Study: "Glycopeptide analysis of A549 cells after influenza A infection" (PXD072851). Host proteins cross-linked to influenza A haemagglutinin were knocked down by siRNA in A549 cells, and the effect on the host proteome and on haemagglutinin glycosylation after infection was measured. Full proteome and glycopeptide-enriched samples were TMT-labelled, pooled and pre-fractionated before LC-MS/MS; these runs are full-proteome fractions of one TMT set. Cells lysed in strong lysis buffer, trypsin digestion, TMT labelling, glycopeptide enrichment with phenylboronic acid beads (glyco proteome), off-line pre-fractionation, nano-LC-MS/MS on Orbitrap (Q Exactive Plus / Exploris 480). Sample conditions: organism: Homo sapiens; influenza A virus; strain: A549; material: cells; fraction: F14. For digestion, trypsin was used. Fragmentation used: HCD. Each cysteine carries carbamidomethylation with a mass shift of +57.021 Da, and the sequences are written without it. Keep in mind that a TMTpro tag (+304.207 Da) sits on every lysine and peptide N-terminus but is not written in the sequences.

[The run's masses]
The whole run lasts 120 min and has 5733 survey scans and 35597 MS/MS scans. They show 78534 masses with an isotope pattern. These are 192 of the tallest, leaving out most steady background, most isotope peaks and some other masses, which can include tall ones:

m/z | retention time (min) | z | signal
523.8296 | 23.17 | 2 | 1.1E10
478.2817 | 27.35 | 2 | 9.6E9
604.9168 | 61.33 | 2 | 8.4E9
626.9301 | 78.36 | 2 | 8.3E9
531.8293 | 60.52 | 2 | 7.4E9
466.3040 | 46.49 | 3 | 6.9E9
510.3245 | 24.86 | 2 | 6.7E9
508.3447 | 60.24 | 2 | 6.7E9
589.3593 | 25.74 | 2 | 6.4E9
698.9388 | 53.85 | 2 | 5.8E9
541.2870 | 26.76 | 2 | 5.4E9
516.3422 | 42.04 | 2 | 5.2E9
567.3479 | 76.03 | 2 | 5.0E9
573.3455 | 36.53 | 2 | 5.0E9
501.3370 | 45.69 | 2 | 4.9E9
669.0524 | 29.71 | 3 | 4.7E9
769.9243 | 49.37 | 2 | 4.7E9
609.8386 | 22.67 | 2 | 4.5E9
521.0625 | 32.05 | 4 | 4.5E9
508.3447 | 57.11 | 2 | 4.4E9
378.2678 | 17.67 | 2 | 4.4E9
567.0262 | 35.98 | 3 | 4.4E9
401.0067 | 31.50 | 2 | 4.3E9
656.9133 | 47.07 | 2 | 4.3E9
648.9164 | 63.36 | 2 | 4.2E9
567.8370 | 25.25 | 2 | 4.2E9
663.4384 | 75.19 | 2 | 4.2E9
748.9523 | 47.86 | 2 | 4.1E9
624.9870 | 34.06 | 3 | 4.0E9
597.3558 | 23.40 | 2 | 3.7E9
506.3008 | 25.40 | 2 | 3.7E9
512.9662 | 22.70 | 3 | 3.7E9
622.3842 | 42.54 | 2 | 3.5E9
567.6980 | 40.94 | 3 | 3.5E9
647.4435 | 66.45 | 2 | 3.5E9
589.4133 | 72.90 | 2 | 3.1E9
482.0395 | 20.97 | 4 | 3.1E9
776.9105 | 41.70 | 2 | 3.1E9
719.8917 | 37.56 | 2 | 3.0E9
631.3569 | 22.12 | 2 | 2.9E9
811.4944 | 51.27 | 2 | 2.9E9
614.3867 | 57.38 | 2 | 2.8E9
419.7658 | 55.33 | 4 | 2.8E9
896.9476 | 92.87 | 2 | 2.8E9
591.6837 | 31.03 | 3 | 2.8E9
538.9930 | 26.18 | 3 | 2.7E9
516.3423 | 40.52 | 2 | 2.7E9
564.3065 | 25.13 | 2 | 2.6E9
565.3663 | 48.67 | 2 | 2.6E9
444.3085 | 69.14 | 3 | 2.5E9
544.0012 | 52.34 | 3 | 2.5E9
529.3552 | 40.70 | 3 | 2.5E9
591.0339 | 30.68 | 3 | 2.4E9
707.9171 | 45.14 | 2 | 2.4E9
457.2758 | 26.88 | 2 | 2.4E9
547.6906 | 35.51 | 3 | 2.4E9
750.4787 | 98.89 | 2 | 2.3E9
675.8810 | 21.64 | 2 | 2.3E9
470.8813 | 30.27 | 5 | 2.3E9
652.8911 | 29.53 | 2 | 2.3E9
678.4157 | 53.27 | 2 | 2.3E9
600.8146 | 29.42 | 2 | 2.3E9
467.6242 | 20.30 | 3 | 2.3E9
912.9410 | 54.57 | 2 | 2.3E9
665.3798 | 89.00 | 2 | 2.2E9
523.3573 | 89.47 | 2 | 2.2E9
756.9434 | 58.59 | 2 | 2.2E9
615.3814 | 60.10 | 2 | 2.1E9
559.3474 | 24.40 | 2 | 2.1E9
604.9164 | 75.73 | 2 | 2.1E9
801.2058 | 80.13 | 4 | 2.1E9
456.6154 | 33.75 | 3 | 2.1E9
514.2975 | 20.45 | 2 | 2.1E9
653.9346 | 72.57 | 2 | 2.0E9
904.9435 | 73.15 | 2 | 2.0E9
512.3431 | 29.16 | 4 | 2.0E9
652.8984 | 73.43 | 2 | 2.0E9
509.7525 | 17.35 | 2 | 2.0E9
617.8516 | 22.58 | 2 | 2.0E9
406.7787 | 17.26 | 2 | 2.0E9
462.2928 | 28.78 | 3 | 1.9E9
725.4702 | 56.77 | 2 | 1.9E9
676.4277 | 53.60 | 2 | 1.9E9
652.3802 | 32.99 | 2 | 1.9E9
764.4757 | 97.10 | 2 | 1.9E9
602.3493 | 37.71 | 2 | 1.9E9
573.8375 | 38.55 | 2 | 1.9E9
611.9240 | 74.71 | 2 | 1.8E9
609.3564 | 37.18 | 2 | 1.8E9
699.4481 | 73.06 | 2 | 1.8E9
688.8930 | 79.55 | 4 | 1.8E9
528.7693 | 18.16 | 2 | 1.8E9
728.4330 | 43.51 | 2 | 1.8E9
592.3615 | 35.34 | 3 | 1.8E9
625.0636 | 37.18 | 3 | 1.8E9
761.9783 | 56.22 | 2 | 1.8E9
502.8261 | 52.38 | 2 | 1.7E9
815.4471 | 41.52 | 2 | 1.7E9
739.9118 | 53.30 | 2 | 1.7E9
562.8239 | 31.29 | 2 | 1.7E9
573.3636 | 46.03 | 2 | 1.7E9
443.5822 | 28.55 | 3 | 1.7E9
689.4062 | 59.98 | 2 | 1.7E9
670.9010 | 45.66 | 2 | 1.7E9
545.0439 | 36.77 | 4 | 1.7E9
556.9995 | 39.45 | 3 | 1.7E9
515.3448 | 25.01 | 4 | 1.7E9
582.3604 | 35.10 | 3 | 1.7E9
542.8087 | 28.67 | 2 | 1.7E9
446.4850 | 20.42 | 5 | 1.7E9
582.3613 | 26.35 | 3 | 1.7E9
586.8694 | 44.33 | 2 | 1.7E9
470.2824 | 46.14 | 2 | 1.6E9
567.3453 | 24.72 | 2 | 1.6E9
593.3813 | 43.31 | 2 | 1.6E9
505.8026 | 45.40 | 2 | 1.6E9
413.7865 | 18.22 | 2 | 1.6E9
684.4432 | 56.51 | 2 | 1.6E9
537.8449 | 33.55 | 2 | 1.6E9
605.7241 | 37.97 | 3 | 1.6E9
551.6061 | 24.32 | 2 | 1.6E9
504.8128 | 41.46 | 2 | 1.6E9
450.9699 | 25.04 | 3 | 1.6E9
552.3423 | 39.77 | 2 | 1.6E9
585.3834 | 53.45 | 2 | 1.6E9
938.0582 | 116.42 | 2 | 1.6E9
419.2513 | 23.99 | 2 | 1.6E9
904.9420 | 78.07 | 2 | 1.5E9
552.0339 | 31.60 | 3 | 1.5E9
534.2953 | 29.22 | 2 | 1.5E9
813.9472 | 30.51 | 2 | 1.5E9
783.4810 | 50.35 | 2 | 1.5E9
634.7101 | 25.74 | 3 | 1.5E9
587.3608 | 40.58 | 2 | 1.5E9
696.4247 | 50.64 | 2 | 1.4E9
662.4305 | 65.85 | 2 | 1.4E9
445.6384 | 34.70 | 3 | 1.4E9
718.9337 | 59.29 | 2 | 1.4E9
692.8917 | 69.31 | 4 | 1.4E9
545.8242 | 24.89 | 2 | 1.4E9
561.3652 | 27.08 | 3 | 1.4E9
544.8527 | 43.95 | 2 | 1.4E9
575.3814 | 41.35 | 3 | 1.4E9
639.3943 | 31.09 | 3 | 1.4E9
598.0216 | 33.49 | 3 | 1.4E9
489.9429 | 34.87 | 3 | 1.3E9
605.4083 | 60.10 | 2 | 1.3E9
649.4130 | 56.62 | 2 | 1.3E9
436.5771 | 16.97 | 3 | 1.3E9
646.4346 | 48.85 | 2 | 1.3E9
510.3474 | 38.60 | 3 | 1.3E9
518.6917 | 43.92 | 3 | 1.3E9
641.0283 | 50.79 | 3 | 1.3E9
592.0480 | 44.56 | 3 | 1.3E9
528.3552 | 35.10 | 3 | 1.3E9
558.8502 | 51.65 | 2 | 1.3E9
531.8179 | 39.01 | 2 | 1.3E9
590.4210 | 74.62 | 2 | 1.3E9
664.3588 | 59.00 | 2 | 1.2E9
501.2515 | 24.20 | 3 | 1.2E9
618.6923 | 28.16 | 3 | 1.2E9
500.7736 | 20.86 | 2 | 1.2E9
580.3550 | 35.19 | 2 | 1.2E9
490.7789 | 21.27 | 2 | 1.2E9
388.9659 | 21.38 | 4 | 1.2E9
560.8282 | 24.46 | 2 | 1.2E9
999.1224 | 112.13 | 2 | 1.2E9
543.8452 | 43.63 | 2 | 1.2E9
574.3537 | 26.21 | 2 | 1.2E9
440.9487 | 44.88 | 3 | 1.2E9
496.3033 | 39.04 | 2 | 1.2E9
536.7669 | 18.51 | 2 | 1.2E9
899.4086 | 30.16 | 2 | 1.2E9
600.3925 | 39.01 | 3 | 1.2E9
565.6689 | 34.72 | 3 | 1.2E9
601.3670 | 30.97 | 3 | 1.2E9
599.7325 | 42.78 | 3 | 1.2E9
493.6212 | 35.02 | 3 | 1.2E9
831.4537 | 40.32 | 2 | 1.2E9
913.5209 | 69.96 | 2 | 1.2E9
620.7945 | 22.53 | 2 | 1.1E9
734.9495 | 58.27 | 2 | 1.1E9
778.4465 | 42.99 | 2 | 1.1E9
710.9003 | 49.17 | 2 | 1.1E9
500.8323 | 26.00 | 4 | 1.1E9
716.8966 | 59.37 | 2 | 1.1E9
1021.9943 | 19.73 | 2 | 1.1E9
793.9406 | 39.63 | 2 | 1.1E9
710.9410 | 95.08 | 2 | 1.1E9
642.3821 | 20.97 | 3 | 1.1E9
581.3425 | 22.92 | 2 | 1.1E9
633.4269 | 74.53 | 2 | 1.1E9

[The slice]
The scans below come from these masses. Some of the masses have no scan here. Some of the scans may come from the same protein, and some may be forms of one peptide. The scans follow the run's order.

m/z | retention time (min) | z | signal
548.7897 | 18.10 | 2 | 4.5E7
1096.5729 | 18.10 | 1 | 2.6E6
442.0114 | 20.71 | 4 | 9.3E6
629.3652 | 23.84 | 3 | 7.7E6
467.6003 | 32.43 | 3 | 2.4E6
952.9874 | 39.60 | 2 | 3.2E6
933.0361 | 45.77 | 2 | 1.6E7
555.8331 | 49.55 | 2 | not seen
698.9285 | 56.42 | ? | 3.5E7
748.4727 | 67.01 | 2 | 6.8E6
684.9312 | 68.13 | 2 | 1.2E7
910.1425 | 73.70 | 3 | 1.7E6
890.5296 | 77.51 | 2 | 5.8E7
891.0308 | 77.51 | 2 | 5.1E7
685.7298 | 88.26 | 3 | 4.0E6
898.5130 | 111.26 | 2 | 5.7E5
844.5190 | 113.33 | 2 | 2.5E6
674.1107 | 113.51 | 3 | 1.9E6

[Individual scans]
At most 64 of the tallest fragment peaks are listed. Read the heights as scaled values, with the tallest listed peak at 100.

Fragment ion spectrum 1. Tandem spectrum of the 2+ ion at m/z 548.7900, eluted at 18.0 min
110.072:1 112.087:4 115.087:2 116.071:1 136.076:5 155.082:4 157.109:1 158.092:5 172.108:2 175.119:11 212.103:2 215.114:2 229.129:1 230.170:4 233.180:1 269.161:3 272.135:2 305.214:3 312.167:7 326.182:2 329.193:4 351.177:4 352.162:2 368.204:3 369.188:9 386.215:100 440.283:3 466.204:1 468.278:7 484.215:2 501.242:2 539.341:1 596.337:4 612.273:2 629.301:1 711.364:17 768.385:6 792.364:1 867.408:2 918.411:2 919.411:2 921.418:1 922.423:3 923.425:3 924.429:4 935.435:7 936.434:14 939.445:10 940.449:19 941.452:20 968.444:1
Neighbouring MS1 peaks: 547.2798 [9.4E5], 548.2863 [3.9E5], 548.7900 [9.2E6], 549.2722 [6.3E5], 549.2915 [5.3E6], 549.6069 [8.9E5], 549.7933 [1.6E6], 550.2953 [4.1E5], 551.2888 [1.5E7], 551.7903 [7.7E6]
Matched peaks: y1 +R 175.119 | y3 +PG 329.193 | y4 +G 386.215 | y5 +D 501.242 | y6 +Q 629.301 | b1 +Y 468.278 | b2 +Q 596.337 | b3 +D 711.364 | b4 +G 768.385 | y1-18 157.109 | y1-17 158.092 | y2-17 215.114 | y3-17 312.167 | y4-18 368.204 | y4-17 369.188 | y5-17 484.215 | y6-17 612.273 | a1 440.283 | int. GP 155.082 | int. GPG 212.103 | Imm-R-17 112.087 | Imm-Y 136.076 | cleaved tag 305.214
Proposed sequence: YQDGPGR (98%)
Source protein: Atypical kinase COQ8B, mitochondrial (COQ8B, Q96D53)

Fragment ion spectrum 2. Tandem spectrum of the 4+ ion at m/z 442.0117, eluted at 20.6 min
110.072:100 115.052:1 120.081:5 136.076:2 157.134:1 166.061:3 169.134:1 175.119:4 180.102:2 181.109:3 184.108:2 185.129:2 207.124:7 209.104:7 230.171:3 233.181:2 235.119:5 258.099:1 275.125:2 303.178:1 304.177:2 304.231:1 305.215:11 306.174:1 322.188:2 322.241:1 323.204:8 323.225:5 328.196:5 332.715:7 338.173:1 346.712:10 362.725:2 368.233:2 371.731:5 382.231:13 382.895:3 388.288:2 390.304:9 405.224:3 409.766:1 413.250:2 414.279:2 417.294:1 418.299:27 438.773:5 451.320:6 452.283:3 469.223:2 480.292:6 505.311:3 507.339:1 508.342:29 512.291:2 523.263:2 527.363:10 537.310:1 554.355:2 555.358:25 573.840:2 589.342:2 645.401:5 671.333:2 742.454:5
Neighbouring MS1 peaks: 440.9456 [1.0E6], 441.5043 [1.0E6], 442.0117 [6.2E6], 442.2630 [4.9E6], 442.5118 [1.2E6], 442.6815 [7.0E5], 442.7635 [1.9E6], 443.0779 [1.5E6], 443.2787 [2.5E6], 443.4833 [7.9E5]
Matched peaks: y1 +K 451.320 | y2 +G 508.342 | y3 +H 645.401 | y3^2 323.204 | y4 +P 742.454 | y4^2 371.731 | y7^2 +ALM[Oxidation] 537.310 | b1 +L 418.299 | b2 +H 555.358 | b3^2 +H 346.712 | b4^2 +A 382.231 | b5^2 +L 438.773 | b6^2 +M[Oxidation] 512.291 | y7-64^2 505.311 | a1 390.304 | a2 527.363 | int. AL-28 157.134 | int. HA-28 181.109 | int. AL 185.129 | int. PH-28 207.124 | int. HA 209.104 | int. PH 235.119 | int. HH 275.125 | int. HAL 322.188 | int. HALM[Oxidation] 469.223 | Imm-H 110.072 | cleaved tag 305.215
Proposed sequence: LHHALM[Oxidation]PHGK (99%)
Source protein: NADH dehydrogenase [ubiquinone] 1 alpha subcomplex subunit 9, mitochondrial (NDUFA9, Q16795)

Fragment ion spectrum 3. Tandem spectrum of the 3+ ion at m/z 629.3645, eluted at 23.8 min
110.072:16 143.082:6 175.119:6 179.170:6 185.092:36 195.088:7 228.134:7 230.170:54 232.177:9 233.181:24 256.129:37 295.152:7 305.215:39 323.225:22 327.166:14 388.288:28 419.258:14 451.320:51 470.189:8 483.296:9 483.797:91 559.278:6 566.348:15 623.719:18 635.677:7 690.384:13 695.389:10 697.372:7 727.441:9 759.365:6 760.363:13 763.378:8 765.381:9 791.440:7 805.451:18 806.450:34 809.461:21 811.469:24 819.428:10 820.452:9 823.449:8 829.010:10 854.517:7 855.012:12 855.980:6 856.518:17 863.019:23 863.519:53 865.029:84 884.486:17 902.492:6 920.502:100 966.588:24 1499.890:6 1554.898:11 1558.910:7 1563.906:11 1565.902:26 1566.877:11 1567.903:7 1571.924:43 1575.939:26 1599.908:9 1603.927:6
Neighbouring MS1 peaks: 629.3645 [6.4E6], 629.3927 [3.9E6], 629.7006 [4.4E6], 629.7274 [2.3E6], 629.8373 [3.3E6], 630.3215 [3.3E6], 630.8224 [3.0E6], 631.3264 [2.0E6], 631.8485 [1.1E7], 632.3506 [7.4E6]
Matched peaks: y1 +K 451.320 | y2 +D 566.348 | y3 +E 695.389 | y5 +GA 823.449 | y6 +P 920.502 | b1 +N 419.258 | b3 +KD 966.588 | b3^2 483.797 | y6-18 902.492 | int. PGAED 470.189 | cleaved tag 305.215
Proposed sequence: NKDPGAEDK (99%)
Source protein: DnaJ homolog subfamily C member 16 (DNAJC16, Q9Y2G8)

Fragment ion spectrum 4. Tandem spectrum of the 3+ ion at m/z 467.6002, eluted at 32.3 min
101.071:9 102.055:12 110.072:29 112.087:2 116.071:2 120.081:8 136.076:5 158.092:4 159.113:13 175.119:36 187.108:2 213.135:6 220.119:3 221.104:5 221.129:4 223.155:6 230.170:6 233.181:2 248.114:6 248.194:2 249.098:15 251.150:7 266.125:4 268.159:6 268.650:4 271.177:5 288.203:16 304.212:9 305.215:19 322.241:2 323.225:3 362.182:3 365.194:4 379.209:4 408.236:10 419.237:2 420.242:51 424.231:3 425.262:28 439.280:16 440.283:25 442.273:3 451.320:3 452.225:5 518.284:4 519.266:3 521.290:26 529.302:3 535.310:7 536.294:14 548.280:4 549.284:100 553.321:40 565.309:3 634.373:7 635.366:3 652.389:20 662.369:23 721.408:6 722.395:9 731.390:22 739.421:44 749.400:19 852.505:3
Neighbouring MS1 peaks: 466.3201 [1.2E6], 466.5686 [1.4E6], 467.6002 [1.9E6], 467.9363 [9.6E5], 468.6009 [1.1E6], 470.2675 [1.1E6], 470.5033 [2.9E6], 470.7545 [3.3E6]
Matched peaks: y1 +R 175.119 | y2 +I 288.203 | y3 +H 425.262 | y3^2 213.135 | y4 +Q 553.321 | y5 +V 652.389 | y6 +S 739.421 | y7 +I 852.505 | b1 +D 420.242 | b2 +E 549.284 | b3 +I 662.369 | b4 +S 749.400 | y1-17 158.092 | y2-17 271.177 | y3-17 408.236 | y4-18 535.310 | y4-17 536.294 | y4-17^2 268.650 | y5-17 635.366 | y6-18 721.408 | y6-17 722.395 | b4-18 731.390 | a2 521.290 | a3 634.373 | int. SV-28 159.113 | int. SV 187.108 | int. HI-28 223.155 | int. HI 251.150 | int. QH 266.125 | int. VQH 365.194 | int. QHI 379.209 | int. SVQH 452.225 | Imm-Q 101.071 | Imm-E 102.055 | Imm-H 110.072 | Imm-R-17 112.087 | cleaved tag 305.215
Proposed sequence: DEISVQHIR (99%)
Source protein: Tetratricopeptide repeat protein 19, mitochondrial (TTC19, Q6DKK2)

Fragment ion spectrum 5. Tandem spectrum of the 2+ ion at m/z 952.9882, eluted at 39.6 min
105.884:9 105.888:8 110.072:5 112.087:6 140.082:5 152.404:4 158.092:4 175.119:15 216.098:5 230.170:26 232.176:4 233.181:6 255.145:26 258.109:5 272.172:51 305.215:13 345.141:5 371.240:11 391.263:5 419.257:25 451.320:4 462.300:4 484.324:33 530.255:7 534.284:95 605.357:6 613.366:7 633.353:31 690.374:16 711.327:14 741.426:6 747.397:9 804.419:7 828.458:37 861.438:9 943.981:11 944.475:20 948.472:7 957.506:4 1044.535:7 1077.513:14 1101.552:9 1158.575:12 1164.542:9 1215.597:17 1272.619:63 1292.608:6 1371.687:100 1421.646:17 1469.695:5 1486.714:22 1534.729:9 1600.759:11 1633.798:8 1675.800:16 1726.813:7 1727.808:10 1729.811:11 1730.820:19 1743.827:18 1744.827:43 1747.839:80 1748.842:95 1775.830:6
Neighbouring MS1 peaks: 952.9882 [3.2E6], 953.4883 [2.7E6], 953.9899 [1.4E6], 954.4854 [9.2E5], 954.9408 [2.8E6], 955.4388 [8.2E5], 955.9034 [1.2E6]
Matched peaks: y1 +R 175.119 | y2 +P 272.172 | y3 +V 371.240 | y4 +L 484.324 | y5 +E 613.366 | y6 +Q 741.426 | y7 +S 828.458 | y8 +E 957.506 | y9 +S 1044.535 | y10 +G 1101.552 | y11 +G 1158.575 | y12 +G 1215.597 | y13 +G 1272.619 | y14 +V 1371.687 | y15 +D 1486.714 | b1 +N 419.257 | b2 +D 534.284 | b3 +V 633.353 | b4 +G 690.374 | b5 +G 747.397 | b6 +G 804.419 | b7 +G 861.438 | b8 +S 948.472 | b9 +E 1077.513 | b10 +S 1164.542 | b11 +Q 1292.608 | b12 +E 1421.646 | b13 +L 1534.729 | b14 +V 1633.798 | y1-17 158.092 | y2-17 255.145 | y15-17 1469.695 | a1 391.263 | a3 605.357 | prec-18^2 943.981 | prec-17^2 944.475 | int. SQ 216.098 | int. QE 258.109 | int. ESQ 345.141 | Imm-R-17 112.087 | cleaved tag 305.215
Proposed sequence: NDVGGGGSESQELVPR (99%)
Source protein: Smad nuclear-interacting protein 1 (SNIP1, Q8TAD8)

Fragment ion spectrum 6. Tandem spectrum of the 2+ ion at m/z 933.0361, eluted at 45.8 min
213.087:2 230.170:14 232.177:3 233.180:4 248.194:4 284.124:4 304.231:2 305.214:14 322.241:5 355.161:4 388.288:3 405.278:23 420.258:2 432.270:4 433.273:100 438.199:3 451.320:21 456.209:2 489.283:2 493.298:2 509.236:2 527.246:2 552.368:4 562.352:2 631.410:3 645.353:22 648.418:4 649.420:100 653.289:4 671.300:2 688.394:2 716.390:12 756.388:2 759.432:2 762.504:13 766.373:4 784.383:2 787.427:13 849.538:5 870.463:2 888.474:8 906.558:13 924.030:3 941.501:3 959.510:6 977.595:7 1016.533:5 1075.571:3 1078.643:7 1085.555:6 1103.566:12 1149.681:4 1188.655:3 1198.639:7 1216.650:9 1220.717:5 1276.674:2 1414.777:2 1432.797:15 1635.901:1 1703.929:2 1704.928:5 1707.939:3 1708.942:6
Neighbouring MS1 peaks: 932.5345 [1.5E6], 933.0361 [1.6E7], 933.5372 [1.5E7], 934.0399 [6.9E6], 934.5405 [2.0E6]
Matched peaks: y1 +K 451.320 | y2 +T 552.368 | y3 +P 649.420 | y4 +L 762.504 | y5 +S 849.538 | y6 +G 906.558 | y7 +A 977.595 | y8 +T 1078.643 | y9 +A 1149.681 | y10 +A 1220.717 | y12 +PD 1432.797 | b1 +Q 433.273 | b3 +PD 645.353 | b4 +A 716.390 | b5 +A 787.427 | b6 +T 888.474 | b7 +A 959.510 | b8 +G 1016.533 | b9 +S 1103.566 | b10 +L 1216.650 | y3-18 631.410 | b6-18 870.463 | b7-18 941.501 | b9-18 1085.555 | b10-18 1198.639 | a1 405.278 | a4 688.394 | a5 759.432 | a9 1075.571 | a10 1188.655 | prec-18^2 924.030 | int. PD 213.087 | int. PDA 284.124 | int. PDAA 355.161 | int. PDAAT 456.209 | int. PDAATA 527.246 | cleaved tag 305.214
Proposed sequence: QPDAATAGSLPTK (99%)
Source protein: Atypical kinase COQ8B, mitochondrial (COQ8B, Q96D53)

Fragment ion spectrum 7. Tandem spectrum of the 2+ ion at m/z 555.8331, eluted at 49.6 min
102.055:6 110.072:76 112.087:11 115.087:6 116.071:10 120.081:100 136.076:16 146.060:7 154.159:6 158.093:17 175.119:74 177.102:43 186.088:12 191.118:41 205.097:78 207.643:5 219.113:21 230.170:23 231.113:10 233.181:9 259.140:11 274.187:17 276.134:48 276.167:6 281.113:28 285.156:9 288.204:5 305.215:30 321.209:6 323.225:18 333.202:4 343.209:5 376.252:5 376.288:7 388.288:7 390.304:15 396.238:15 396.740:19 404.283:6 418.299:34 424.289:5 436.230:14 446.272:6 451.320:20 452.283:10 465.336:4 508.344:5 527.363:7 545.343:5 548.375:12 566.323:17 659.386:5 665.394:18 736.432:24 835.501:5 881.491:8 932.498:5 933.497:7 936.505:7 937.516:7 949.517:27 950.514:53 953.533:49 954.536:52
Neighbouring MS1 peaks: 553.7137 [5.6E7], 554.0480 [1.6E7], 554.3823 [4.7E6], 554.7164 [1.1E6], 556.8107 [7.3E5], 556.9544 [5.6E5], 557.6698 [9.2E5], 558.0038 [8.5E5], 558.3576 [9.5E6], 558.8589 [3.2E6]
Matched peaks: y1 +R 175.119 | y2 +T 276.167 | y4 +AV 446.272 | y5 +V 545.343 | y6 +N 659.386 | b1 +F 452.283 | b2 +N 566.323 | b3 +V 665.394 | b4 +A 736.432 | b5 +V 835.501 | y1-17 158.093 | y2-17 259.140 | a1 424.289 | int. NVA 285.156 | Imm-R-17 112.087 | Imm-F 120.081 | cleaved tag 305.215
Proposed sequence: FNVAVTR (99%)
Source protein: Helicase MOV-10 (MOV10, Q9HCE1)

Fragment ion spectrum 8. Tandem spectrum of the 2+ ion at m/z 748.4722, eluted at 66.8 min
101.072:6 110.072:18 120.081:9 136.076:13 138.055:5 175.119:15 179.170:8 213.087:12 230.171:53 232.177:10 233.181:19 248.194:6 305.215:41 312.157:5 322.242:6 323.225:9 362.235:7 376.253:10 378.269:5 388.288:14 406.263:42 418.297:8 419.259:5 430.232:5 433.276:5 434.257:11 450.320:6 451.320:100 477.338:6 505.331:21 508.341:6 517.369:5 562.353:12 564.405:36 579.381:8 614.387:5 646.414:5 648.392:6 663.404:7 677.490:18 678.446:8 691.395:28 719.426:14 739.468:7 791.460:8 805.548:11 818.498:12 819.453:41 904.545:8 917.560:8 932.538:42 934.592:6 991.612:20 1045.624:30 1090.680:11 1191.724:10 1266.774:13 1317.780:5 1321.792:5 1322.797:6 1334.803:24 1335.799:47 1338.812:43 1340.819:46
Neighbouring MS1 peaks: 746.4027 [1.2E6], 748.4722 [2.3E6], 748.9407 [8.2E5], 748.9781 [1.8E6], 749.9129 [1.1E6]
Matched peaks: y1 +K 451.320 | y2 +L 564.405 | y3 +L 677.490 | y4 +Q 805.548 | y5 +E 934.592 | y6 +G 991.612 | y7 +V 1090.680 | b1 +T 406.263 | b2 +V 505.331 | b3 +G 562.353 | b4 +E 691.395 | b5 +Q 819.453 | b6 +L 932.538 | b7 +L 1045.624 | y5-17 917.560 | a1 378.269 | a2 477.338 | a4 663.404 | a5 791.460 | a6 904.545 | prec-18^2 739.468 | Imm-Q 101.072 | cleaved tag 305.215
Proposed sequence: TVGEQLLK (99%)
Source protein: Guanine nucleotide exchange factor subunit RIC1 (RIC1, Q4ADV7)

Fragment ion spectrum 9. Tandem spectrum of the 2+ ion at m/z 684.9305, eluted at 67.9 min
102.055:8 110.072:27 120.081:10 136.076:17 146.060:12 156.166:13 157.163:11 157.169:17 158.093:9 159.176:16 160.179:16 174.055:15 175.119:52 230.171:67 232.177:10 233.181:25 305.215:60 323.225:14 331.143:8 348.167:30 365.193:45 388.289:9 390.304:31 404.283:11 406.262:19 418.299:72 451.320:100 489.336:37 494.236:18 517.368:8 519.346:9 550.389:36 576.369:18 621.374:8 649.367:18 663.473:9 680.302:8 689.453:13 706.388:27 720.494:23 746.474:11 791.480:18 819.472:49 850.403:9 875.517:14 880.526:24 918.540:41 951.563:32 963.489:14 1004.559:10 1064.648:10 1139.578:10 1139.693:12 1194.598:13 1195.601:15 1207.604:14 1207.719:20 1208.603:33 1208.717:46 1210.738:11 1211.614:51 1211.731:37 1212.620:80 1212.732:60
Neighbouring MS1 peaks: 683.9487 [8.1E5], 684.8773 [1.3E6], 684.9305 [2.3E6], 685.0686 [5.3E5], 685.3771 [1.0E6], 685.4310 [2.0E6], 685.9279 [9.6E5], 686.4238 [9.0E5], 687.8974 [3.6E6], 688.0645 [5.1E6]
Matched peaks: y1 +K 451.320 | y2 +V 550.389 | y3 +L 663.473 | y4 +G 720.494 | y5 +C 880.526 | y6 +A 951.563 | b1 +L 418.299 | b2 +A 489.336 | b3 +C 649.367 | b4 +G 706.388 | b5 +L 819.472 | b6 +V 918.540 | a1 390.304 | a3 621.374 | a5 791.480 | int. CGL 331.143 | cleaved tag 305.215
Proposed sequence: LACGLVK (99%)
Source protein: Calpain-5 (CAPN5, O15484)

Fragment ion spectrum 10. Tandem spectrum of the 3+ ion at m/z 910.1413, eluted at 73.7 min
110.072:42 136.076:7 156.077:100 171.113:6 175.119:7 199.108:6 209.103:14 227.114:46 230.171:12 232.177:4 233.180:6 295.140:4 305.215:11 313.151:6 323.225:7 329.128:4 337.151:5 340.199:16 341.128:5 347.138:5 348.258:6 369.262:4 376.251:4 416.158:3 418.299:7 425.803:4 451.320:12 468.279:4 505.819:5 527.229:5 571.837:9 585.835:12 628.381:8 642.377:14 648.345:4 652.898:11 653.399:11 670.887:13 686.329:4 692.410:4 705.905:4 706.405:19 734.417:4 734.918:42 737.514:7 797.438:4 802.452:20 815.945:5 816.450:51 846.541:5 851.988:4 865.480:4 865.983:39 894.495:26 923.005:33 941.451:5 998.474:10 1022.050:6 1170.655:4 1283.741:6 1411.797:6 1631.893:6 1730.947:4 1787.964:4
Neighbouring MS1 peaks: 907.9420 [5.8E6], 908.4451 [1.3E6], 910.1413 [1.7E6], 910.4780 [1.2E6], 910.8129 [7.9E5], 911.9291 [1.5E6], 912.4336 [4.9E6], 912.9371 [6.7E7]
Matched peaks: y1 +H 156.077 | y2 +A 227.114 | y3 +I 340.199 | y6 +CSV 686.329 | y9 +GPT 941.451 | y10 +G 998.474 | b1 +K 737.514 | b1^2 369.262 | b2^2 +I 425.803 | b3^2 +C 505.819 | b4 +C 1170.655 | b4^2 585.835 | b5 +I 1283.741 | b5^2 642.377 | b6^2 +G 670.887 | b7 +A 1411.797 | b7^2 706.405 | b8^2 +G 734.918 | b9 +Y 1631.893 | b9^2 816.450 | b10 +V 1730.947 | b10^2 865.983 | b11^2 +G 894.495 | b12^2 +G 923.005 | b14^2 +PT 1022.050 | y2-18 209.103 | int. IG 171.113 | int. PT 199.108 | int. GGPT 313.151 | int. CSV-18 329.128 | int. CSV 347.138 | int. GPTC 416.158 | Imm-H 110.072 | Imm-Y 136.076 | cleaved tag 305.215
Proposed sequence: KICCIGAGYVGGPTCSVIAH (90%)
Source protein: UDP-glucose 6-dehydrogenase (UGDH, O60701)

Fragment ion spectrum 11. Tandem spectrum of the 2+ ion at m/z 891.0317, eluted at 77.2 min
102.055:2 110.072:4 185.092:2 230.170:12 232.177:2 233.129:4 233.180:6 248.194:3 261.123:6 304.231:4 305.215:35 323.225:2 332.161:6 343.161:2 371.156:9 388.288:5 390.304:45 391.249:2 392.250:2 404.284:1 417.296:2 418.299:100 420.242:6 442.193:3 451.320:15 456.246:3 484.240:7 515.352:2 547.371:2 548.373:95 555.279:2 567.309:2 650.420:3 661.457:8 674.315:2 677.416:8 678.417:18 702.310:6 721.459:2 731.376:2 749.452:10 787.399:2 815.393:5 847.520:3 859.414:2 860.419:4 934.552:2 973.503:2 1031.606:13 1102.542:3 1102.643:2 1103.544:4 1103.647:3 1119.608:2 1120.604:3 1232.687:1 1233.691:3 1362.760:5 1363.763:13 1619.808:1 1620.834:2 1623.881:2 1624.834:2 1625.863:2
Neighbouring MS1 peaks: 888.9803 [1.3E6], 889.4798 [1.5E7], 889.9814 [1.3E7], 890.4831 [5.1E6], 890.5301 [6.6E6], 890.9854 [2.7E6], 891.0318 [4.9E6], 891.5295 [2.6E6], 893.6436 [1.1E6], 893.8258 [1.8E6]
Matched peaks: y1 +K 451.320 | y2 +P 548.373 | y3 +I 661.457 | y5 +GE 847.520 | y6 +S 934.552 | y7 +P 1031.606 | y8 +A 1102.643 | y10 +PY 1362.760 | b1 +I 418.299 | b2 +P 515.352 | b3 +Y 678.417 | b4 +A 749.452 | b8 1119.608 | b9 +I 1232.687 | a1 390.304 | a3 650.420 | a4 721.459 | int. PS 185.092 | int. PY-28 233.129 | int. PY 261.123 | int. PYA 332.161 | int. PSGE 371.156 | int. PSGEI 484.240 | Imm-E 102.055 | cleaved tag 305.215 | y8 isotope 1103.647 | b8 isotope 1120.604 | b9 isotope 1233.691 | y10 isotope 1363.763
Proposed sequence: IPYAPSGEIPK with an M+1 precursor (99%)
Source protein: UDP-glucose 6-dehydrogenase (UGDH, O60701)

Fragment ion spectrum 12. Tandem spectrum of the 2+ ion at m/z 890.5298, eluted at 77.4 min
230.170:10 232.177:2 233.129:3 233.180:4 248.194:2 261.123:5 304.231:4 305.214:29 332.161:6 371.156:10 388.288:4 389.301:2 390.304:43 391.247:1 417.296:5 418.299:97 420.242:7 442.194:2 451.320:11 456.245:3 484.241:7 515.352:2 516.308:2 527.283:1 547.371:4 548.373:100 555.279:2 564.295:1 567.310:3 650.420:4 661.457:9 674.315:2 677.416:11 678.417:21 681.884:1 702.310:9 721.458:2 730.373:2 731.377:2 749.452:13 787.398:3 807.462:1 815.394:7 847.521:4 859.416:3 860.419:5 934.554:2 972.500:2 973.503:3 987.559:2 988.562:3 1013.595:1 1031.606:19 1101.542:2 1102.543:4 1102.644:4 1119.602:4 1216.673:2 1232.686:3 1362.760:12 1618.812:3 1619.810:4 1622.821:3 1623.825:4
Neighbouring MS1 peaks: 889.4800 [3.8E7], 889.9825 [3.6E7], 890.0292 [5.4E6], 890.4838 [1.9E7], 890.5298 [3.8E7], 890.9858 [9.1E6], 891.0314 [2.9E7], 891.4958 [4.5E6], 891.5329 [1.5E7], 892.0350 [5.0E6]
Matched peaks: y1 +K 451.320 | y2 +P 548.373 | y3 +I 661.457 | y5 +GE 847.521 | y6 +S 934.554 | y7 +P 1031.606 | y7^2 516.308 | y8 +A 1102.644 | y10 +PY 1362.760 | y10^2 681.884 | b1 +I 418.299 | b2 +P 515.352 | b3 +Y 678.417 | b4 +A 749.452 | b8 1119.602 | b9 +I 1232.686 | y7-18 1013.595 | a1 390.304 | a3 650.420 | a4 721.458 | int. PY-28 233.129 | int. PY 261.123 | int. PYA 332.161 | int. PSGE 371.156 | int. PSGEI 484.241 | cleaved tag 305.214
Proposed sequence: IPYAPSGEIPK (99%)
Source protein: UDP-glucose 6-dehydrogenase (UGDH, O60701)
Apparently also in the isolation window: DFYELEPEK (2+, m/z 889.48): b2 567.310 | y3 677.416 | b3 730.373 | b4 859.416 | b5 972.500 | b6 1101.542

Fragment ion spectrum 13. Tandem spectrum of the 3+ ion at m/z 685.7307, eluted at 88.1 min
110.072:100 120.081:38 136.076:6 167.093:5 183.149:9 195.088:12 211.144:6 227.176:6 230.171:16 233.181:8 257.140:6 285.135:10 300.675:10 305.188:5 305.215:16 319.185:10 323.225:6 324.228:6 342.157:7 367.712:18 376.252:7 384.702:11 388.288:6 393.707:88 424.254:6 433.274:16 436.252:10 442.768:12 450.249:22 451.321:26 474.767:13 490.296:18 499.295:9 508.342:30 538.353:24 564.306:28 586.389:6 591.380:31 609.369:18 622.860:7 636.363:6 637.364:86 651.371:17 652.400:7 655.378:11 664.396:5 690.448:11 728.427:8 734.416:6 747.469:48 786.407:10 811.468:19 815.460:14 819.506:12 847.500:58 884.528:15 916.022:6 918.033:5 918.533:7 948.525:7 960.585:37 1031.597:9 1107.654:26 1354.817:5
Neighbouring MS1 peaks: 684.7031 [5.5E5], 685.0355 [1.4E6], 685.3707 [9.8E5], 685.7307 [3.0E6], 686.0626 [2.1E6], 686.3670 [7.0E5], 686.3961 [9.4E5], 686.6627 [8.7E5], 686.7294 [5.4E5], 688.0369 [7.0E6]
Matched peaks: y1 +K 451.321 | y2 +G 508.342 | y3 +M[Oxidation] 655.378 | y5 +GV 811.468 | y6 +H 948.525 | y6^2 474.767 | b1 +Q 433.274 | b2 +G 490.296 | b3 +F 637.364 | b4 +P 734.416 | b5 +I 847.500 | b6 +I 960.585 | b7 +F 1107.654 | b8^2 +H 622.860 | b9^2 +G 651.371 | y3-64 591.380 | y4-64 690.448 | y5-64 747.469 | y6-64 884.528 | y6-64^2 442.768 | y7-64 1031.597 | y10-64 1354.817 | a3 609.369 | a5 819.506 | prec-64^3 664.396 | int. HG-28 167.093 | int. PI-28 183.149 | int. HG 195.088 | int. PI 211.144 | int. II 227.176 | int. FH-28 257.140 | int. FH 285.135 | int. PII 324.228 | int. FHG 342.157 | Imm-H 110.072 | Imm-F 120.081 | cleaved tag 305.215
Proposed sequence: QGFPIIFHGVM[Oxidation]GK (99%)
Source protein: Helicase MOV-10 (MOV10, Q9HCE1)

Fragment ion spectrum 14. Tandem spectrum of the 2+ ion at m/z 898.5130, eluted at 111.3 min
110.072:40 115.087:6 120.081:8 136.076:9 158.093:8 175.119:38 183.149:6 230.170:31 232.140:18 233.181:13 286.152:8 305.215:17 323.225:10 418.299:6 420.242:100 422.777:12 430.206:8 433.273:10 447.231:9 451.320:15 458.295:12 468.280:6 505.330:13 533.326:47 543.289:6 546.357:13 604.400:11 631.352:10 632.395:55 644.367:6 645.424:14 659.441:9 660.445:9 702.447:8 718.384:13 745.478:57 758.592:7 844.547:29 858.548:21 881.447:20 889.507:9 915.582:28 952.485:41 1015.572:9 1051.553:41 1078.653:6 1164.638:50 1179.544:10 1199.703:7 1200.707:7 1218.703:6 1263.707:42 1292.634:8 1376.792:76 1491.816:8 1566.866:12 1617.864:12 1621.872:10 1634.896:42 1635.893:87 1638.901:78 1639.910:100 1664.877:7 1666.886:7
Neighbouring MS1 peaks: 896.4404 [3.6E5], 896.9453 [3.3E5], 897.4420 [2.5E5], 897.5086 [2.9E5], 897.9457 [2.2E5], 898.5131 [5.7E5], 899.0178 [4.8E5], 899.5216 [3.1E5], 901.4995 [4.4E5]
Matched peaks: y1 +R 175.119 | y4 +GSQ 447.231 | y6 +AL 631.352 | y7 +S 718.384 | y8 +Y 881.447 | y9 +A 952.485 | y10 +V 1051.553 | y11 +L 1164.638 | y12 +V 1263.707 | y13 +I 1376.792 | b1 +D 420.242 | b2 +I 533.326 | b3 +V 632.395 | b4 +L 745.478 | b5 +V 844.547 | b6 +A 915.582 | b7 +Y 1078.653 | y1-17 158.093 | y2-17 286.152 | y4-17 430.206 | y5-17 543.289 | b9-18 1218.703 | a2 505.330 | a3 604.400 | prec-18^2 889.507 | Imm-Y 136.076 | cleaved tag 305.215
Proposed sequence: DIVLVAYSALGSQR (99%)
Source protein: Aldo-keto reductase family 1 member C3 (AKR1C3, P42330) (or a close relative)

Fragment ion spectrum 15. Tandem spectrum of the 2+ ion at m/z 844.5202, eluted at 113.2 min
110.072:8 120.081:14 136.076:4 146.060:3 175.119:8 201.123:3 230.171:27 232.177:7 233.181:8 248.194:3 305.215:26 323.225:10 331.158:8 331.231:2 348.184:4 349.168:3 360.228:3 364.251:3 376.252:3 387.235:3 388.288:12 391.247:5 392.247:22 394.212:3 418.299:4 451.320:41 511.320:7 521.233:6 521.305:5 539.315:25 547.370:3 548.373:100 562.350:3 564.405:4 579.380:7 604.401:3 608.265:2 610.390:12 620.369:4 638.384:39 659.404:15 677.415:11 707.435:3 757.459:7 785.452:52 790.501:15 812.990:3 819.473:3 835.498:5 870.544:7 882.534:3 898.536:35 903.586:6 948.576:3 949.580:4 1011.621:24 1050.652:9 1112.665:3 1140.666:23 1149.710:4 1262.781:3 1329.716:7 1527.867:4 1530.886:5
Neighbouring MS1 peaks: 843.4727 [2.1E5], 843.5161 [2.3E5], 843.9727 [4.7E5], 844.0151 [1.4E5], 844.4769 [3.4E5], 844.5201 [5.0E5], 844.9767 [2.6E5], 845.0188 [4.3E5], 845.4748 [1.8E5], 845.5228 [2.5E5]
Matched peaks: y1 +K 451.320 | y2 +P 548.373 | y3 +E 677.415 | y4 +L 790.501 | y5 +I 903.586 | y6 +F 1050.652 | b1 +S 392.247 | b2 +F 539.315 | b3 +V 638.384 | b4 +F 785.452 | b5 +I 898.536 | b6 +L 1011.621 | b7 +E 1140.666 | y3-18 659.404 | b2-18 521.305 | b3-18 620.369 | a1 364.251 | a2 511.320 | a3 610.390 | a4 757.459 | a5 870.544 | a7 1112.665 | int. VFI 360.228 | int. FVF 394.212 | Imm-F 120.081 | cleaved tag 305.215
Proposed sequence: SFVFILEPK (99%)
Source protein: 1-phosphatidylinositol 4,5-bisphosphate phosphodiesterase gamma-2 (PLCG2, P16885)

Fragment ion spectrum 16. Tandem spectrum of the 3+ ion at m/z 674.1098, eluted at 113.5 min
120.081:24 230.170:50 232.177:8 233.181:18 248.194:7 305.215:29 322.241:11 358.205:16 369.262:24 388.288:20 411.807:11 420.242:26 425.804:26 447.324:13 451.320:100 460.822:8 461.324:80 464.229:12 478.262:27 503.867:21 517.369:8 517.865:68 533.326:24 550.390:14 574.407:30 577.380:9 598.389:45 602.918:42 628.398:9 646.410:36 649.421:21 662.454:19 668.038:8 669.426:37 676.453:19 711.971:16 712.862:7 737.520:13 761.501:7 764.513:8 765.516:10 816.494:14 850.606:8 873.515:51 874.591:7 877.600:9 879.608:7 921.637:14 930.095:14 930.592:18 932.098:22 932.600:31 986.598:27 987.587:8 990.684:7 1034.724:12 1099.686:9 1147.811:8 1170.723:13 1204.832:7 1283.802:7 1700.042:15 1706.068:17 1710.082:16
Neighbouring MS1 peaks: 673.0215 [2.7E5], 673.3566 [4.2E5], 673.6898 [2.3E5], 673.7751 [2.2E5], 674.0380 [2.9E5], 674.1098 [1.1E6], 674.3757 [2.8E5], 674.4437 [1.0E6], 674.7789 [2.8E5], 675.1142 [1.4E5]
Matched peaks: y1 +K 451.320 | y2 +F 598.389 | y3 +A 669.426 | y4 +F 816.494 | y5 +G 873.515 | y6 +L 986.598 | y7 +I 1099.686 | y8 +A 1170.723 | y9 +I 1283.802 | b1 +K 737.520 | b1^2 369.262 | b2 +I 850.606 | b2^2 425.804 | b3 +A 921.637 | b3^2 461.324 | b4 +I 1034.724 | b4^2 517.865 | b5 +L 1147.811 | b5^2 574.407 | b6 +G 1204.832 | b6^2 602.918 | b7^2 +F 676.453 | b8^2 +A 711.971 | Imm-F 120.081 | cleaved tag 305.215
Proposed sequence: KIAILGFAFK (99%)
Source protein: UDP-glucose 6-dehydrogenase (UGDH, O60701)

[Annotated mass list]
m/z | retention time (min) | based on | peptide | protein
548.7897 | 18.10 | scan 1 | YQDGPGR | COQ8B
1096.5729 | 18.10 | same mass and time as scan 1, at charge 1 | YQDGPGR | COQ8B
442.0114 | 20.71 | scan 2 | LHHALM[Oxidation]PHGK | NDUFA9
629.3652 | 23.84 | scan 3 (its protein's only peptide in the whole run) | NKDPGAEDK | DNAJC16 (rests on one peptide)
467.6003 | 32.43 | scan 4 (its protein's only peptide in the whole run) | DEISVQHIR | TTC19 (rests on one peptide)
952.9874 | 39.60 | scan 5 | NDVGGGGSESQELVPR | SNIP1
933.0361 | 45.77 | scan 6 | QPDAATAGSLPTK | COQ8B
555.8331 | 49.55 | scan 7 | FNVAVTR | MOV10
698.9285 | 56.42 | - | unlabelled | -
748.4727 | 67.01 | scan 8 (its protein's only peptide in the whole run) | TVGEQLLK | RIC1 (rests on one peptide)
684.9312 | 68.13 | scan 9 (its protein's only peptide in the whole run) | LACGLVK | CAPN5 (rests on one peptide)
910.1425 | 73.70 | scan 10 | KICCIGAGYVGGPTCSVIAH | UGDH
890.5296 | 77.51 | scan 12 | IPYAPSGEIPK | UGDH
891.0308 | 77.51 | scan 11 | IPYAPSGEIPK with an M+1 precursor | UGDH
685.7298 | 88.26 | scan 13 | QGFPIIFHGVM[Oxidation]GK | MOV10
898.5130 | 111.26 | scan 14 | DIVLVAYSALGSQR | AKR1C3 (or a close relative)
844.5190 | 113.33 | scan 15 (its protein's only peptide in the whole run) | SFVFILEPK | PLCG2 (rests on one peptide)
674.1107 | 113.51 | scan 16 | KIAILGFAFK | UGDH

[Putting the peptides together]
- Scans 1 and 6: 2 peptides of Atypical kinase COQ8B, mitochondrial (COQ8B, Q96D53). These scans cover residues 46-52 and 524-536 of its 544 residues.
- Scans 7 and 13: 2 peptides of Helicase MOV-10 (MOV10, Q9HCE1). These scans cover residues 772-784 and 905-911 of its 1003 residues.
- Scans 10, 11, 12 and 16: 3 peptides of UDP-glucose 6-dehydrogenase (UGDH, O60701). These scans cover residues 6-25, 330-339 and 471-481 of its 494 residues.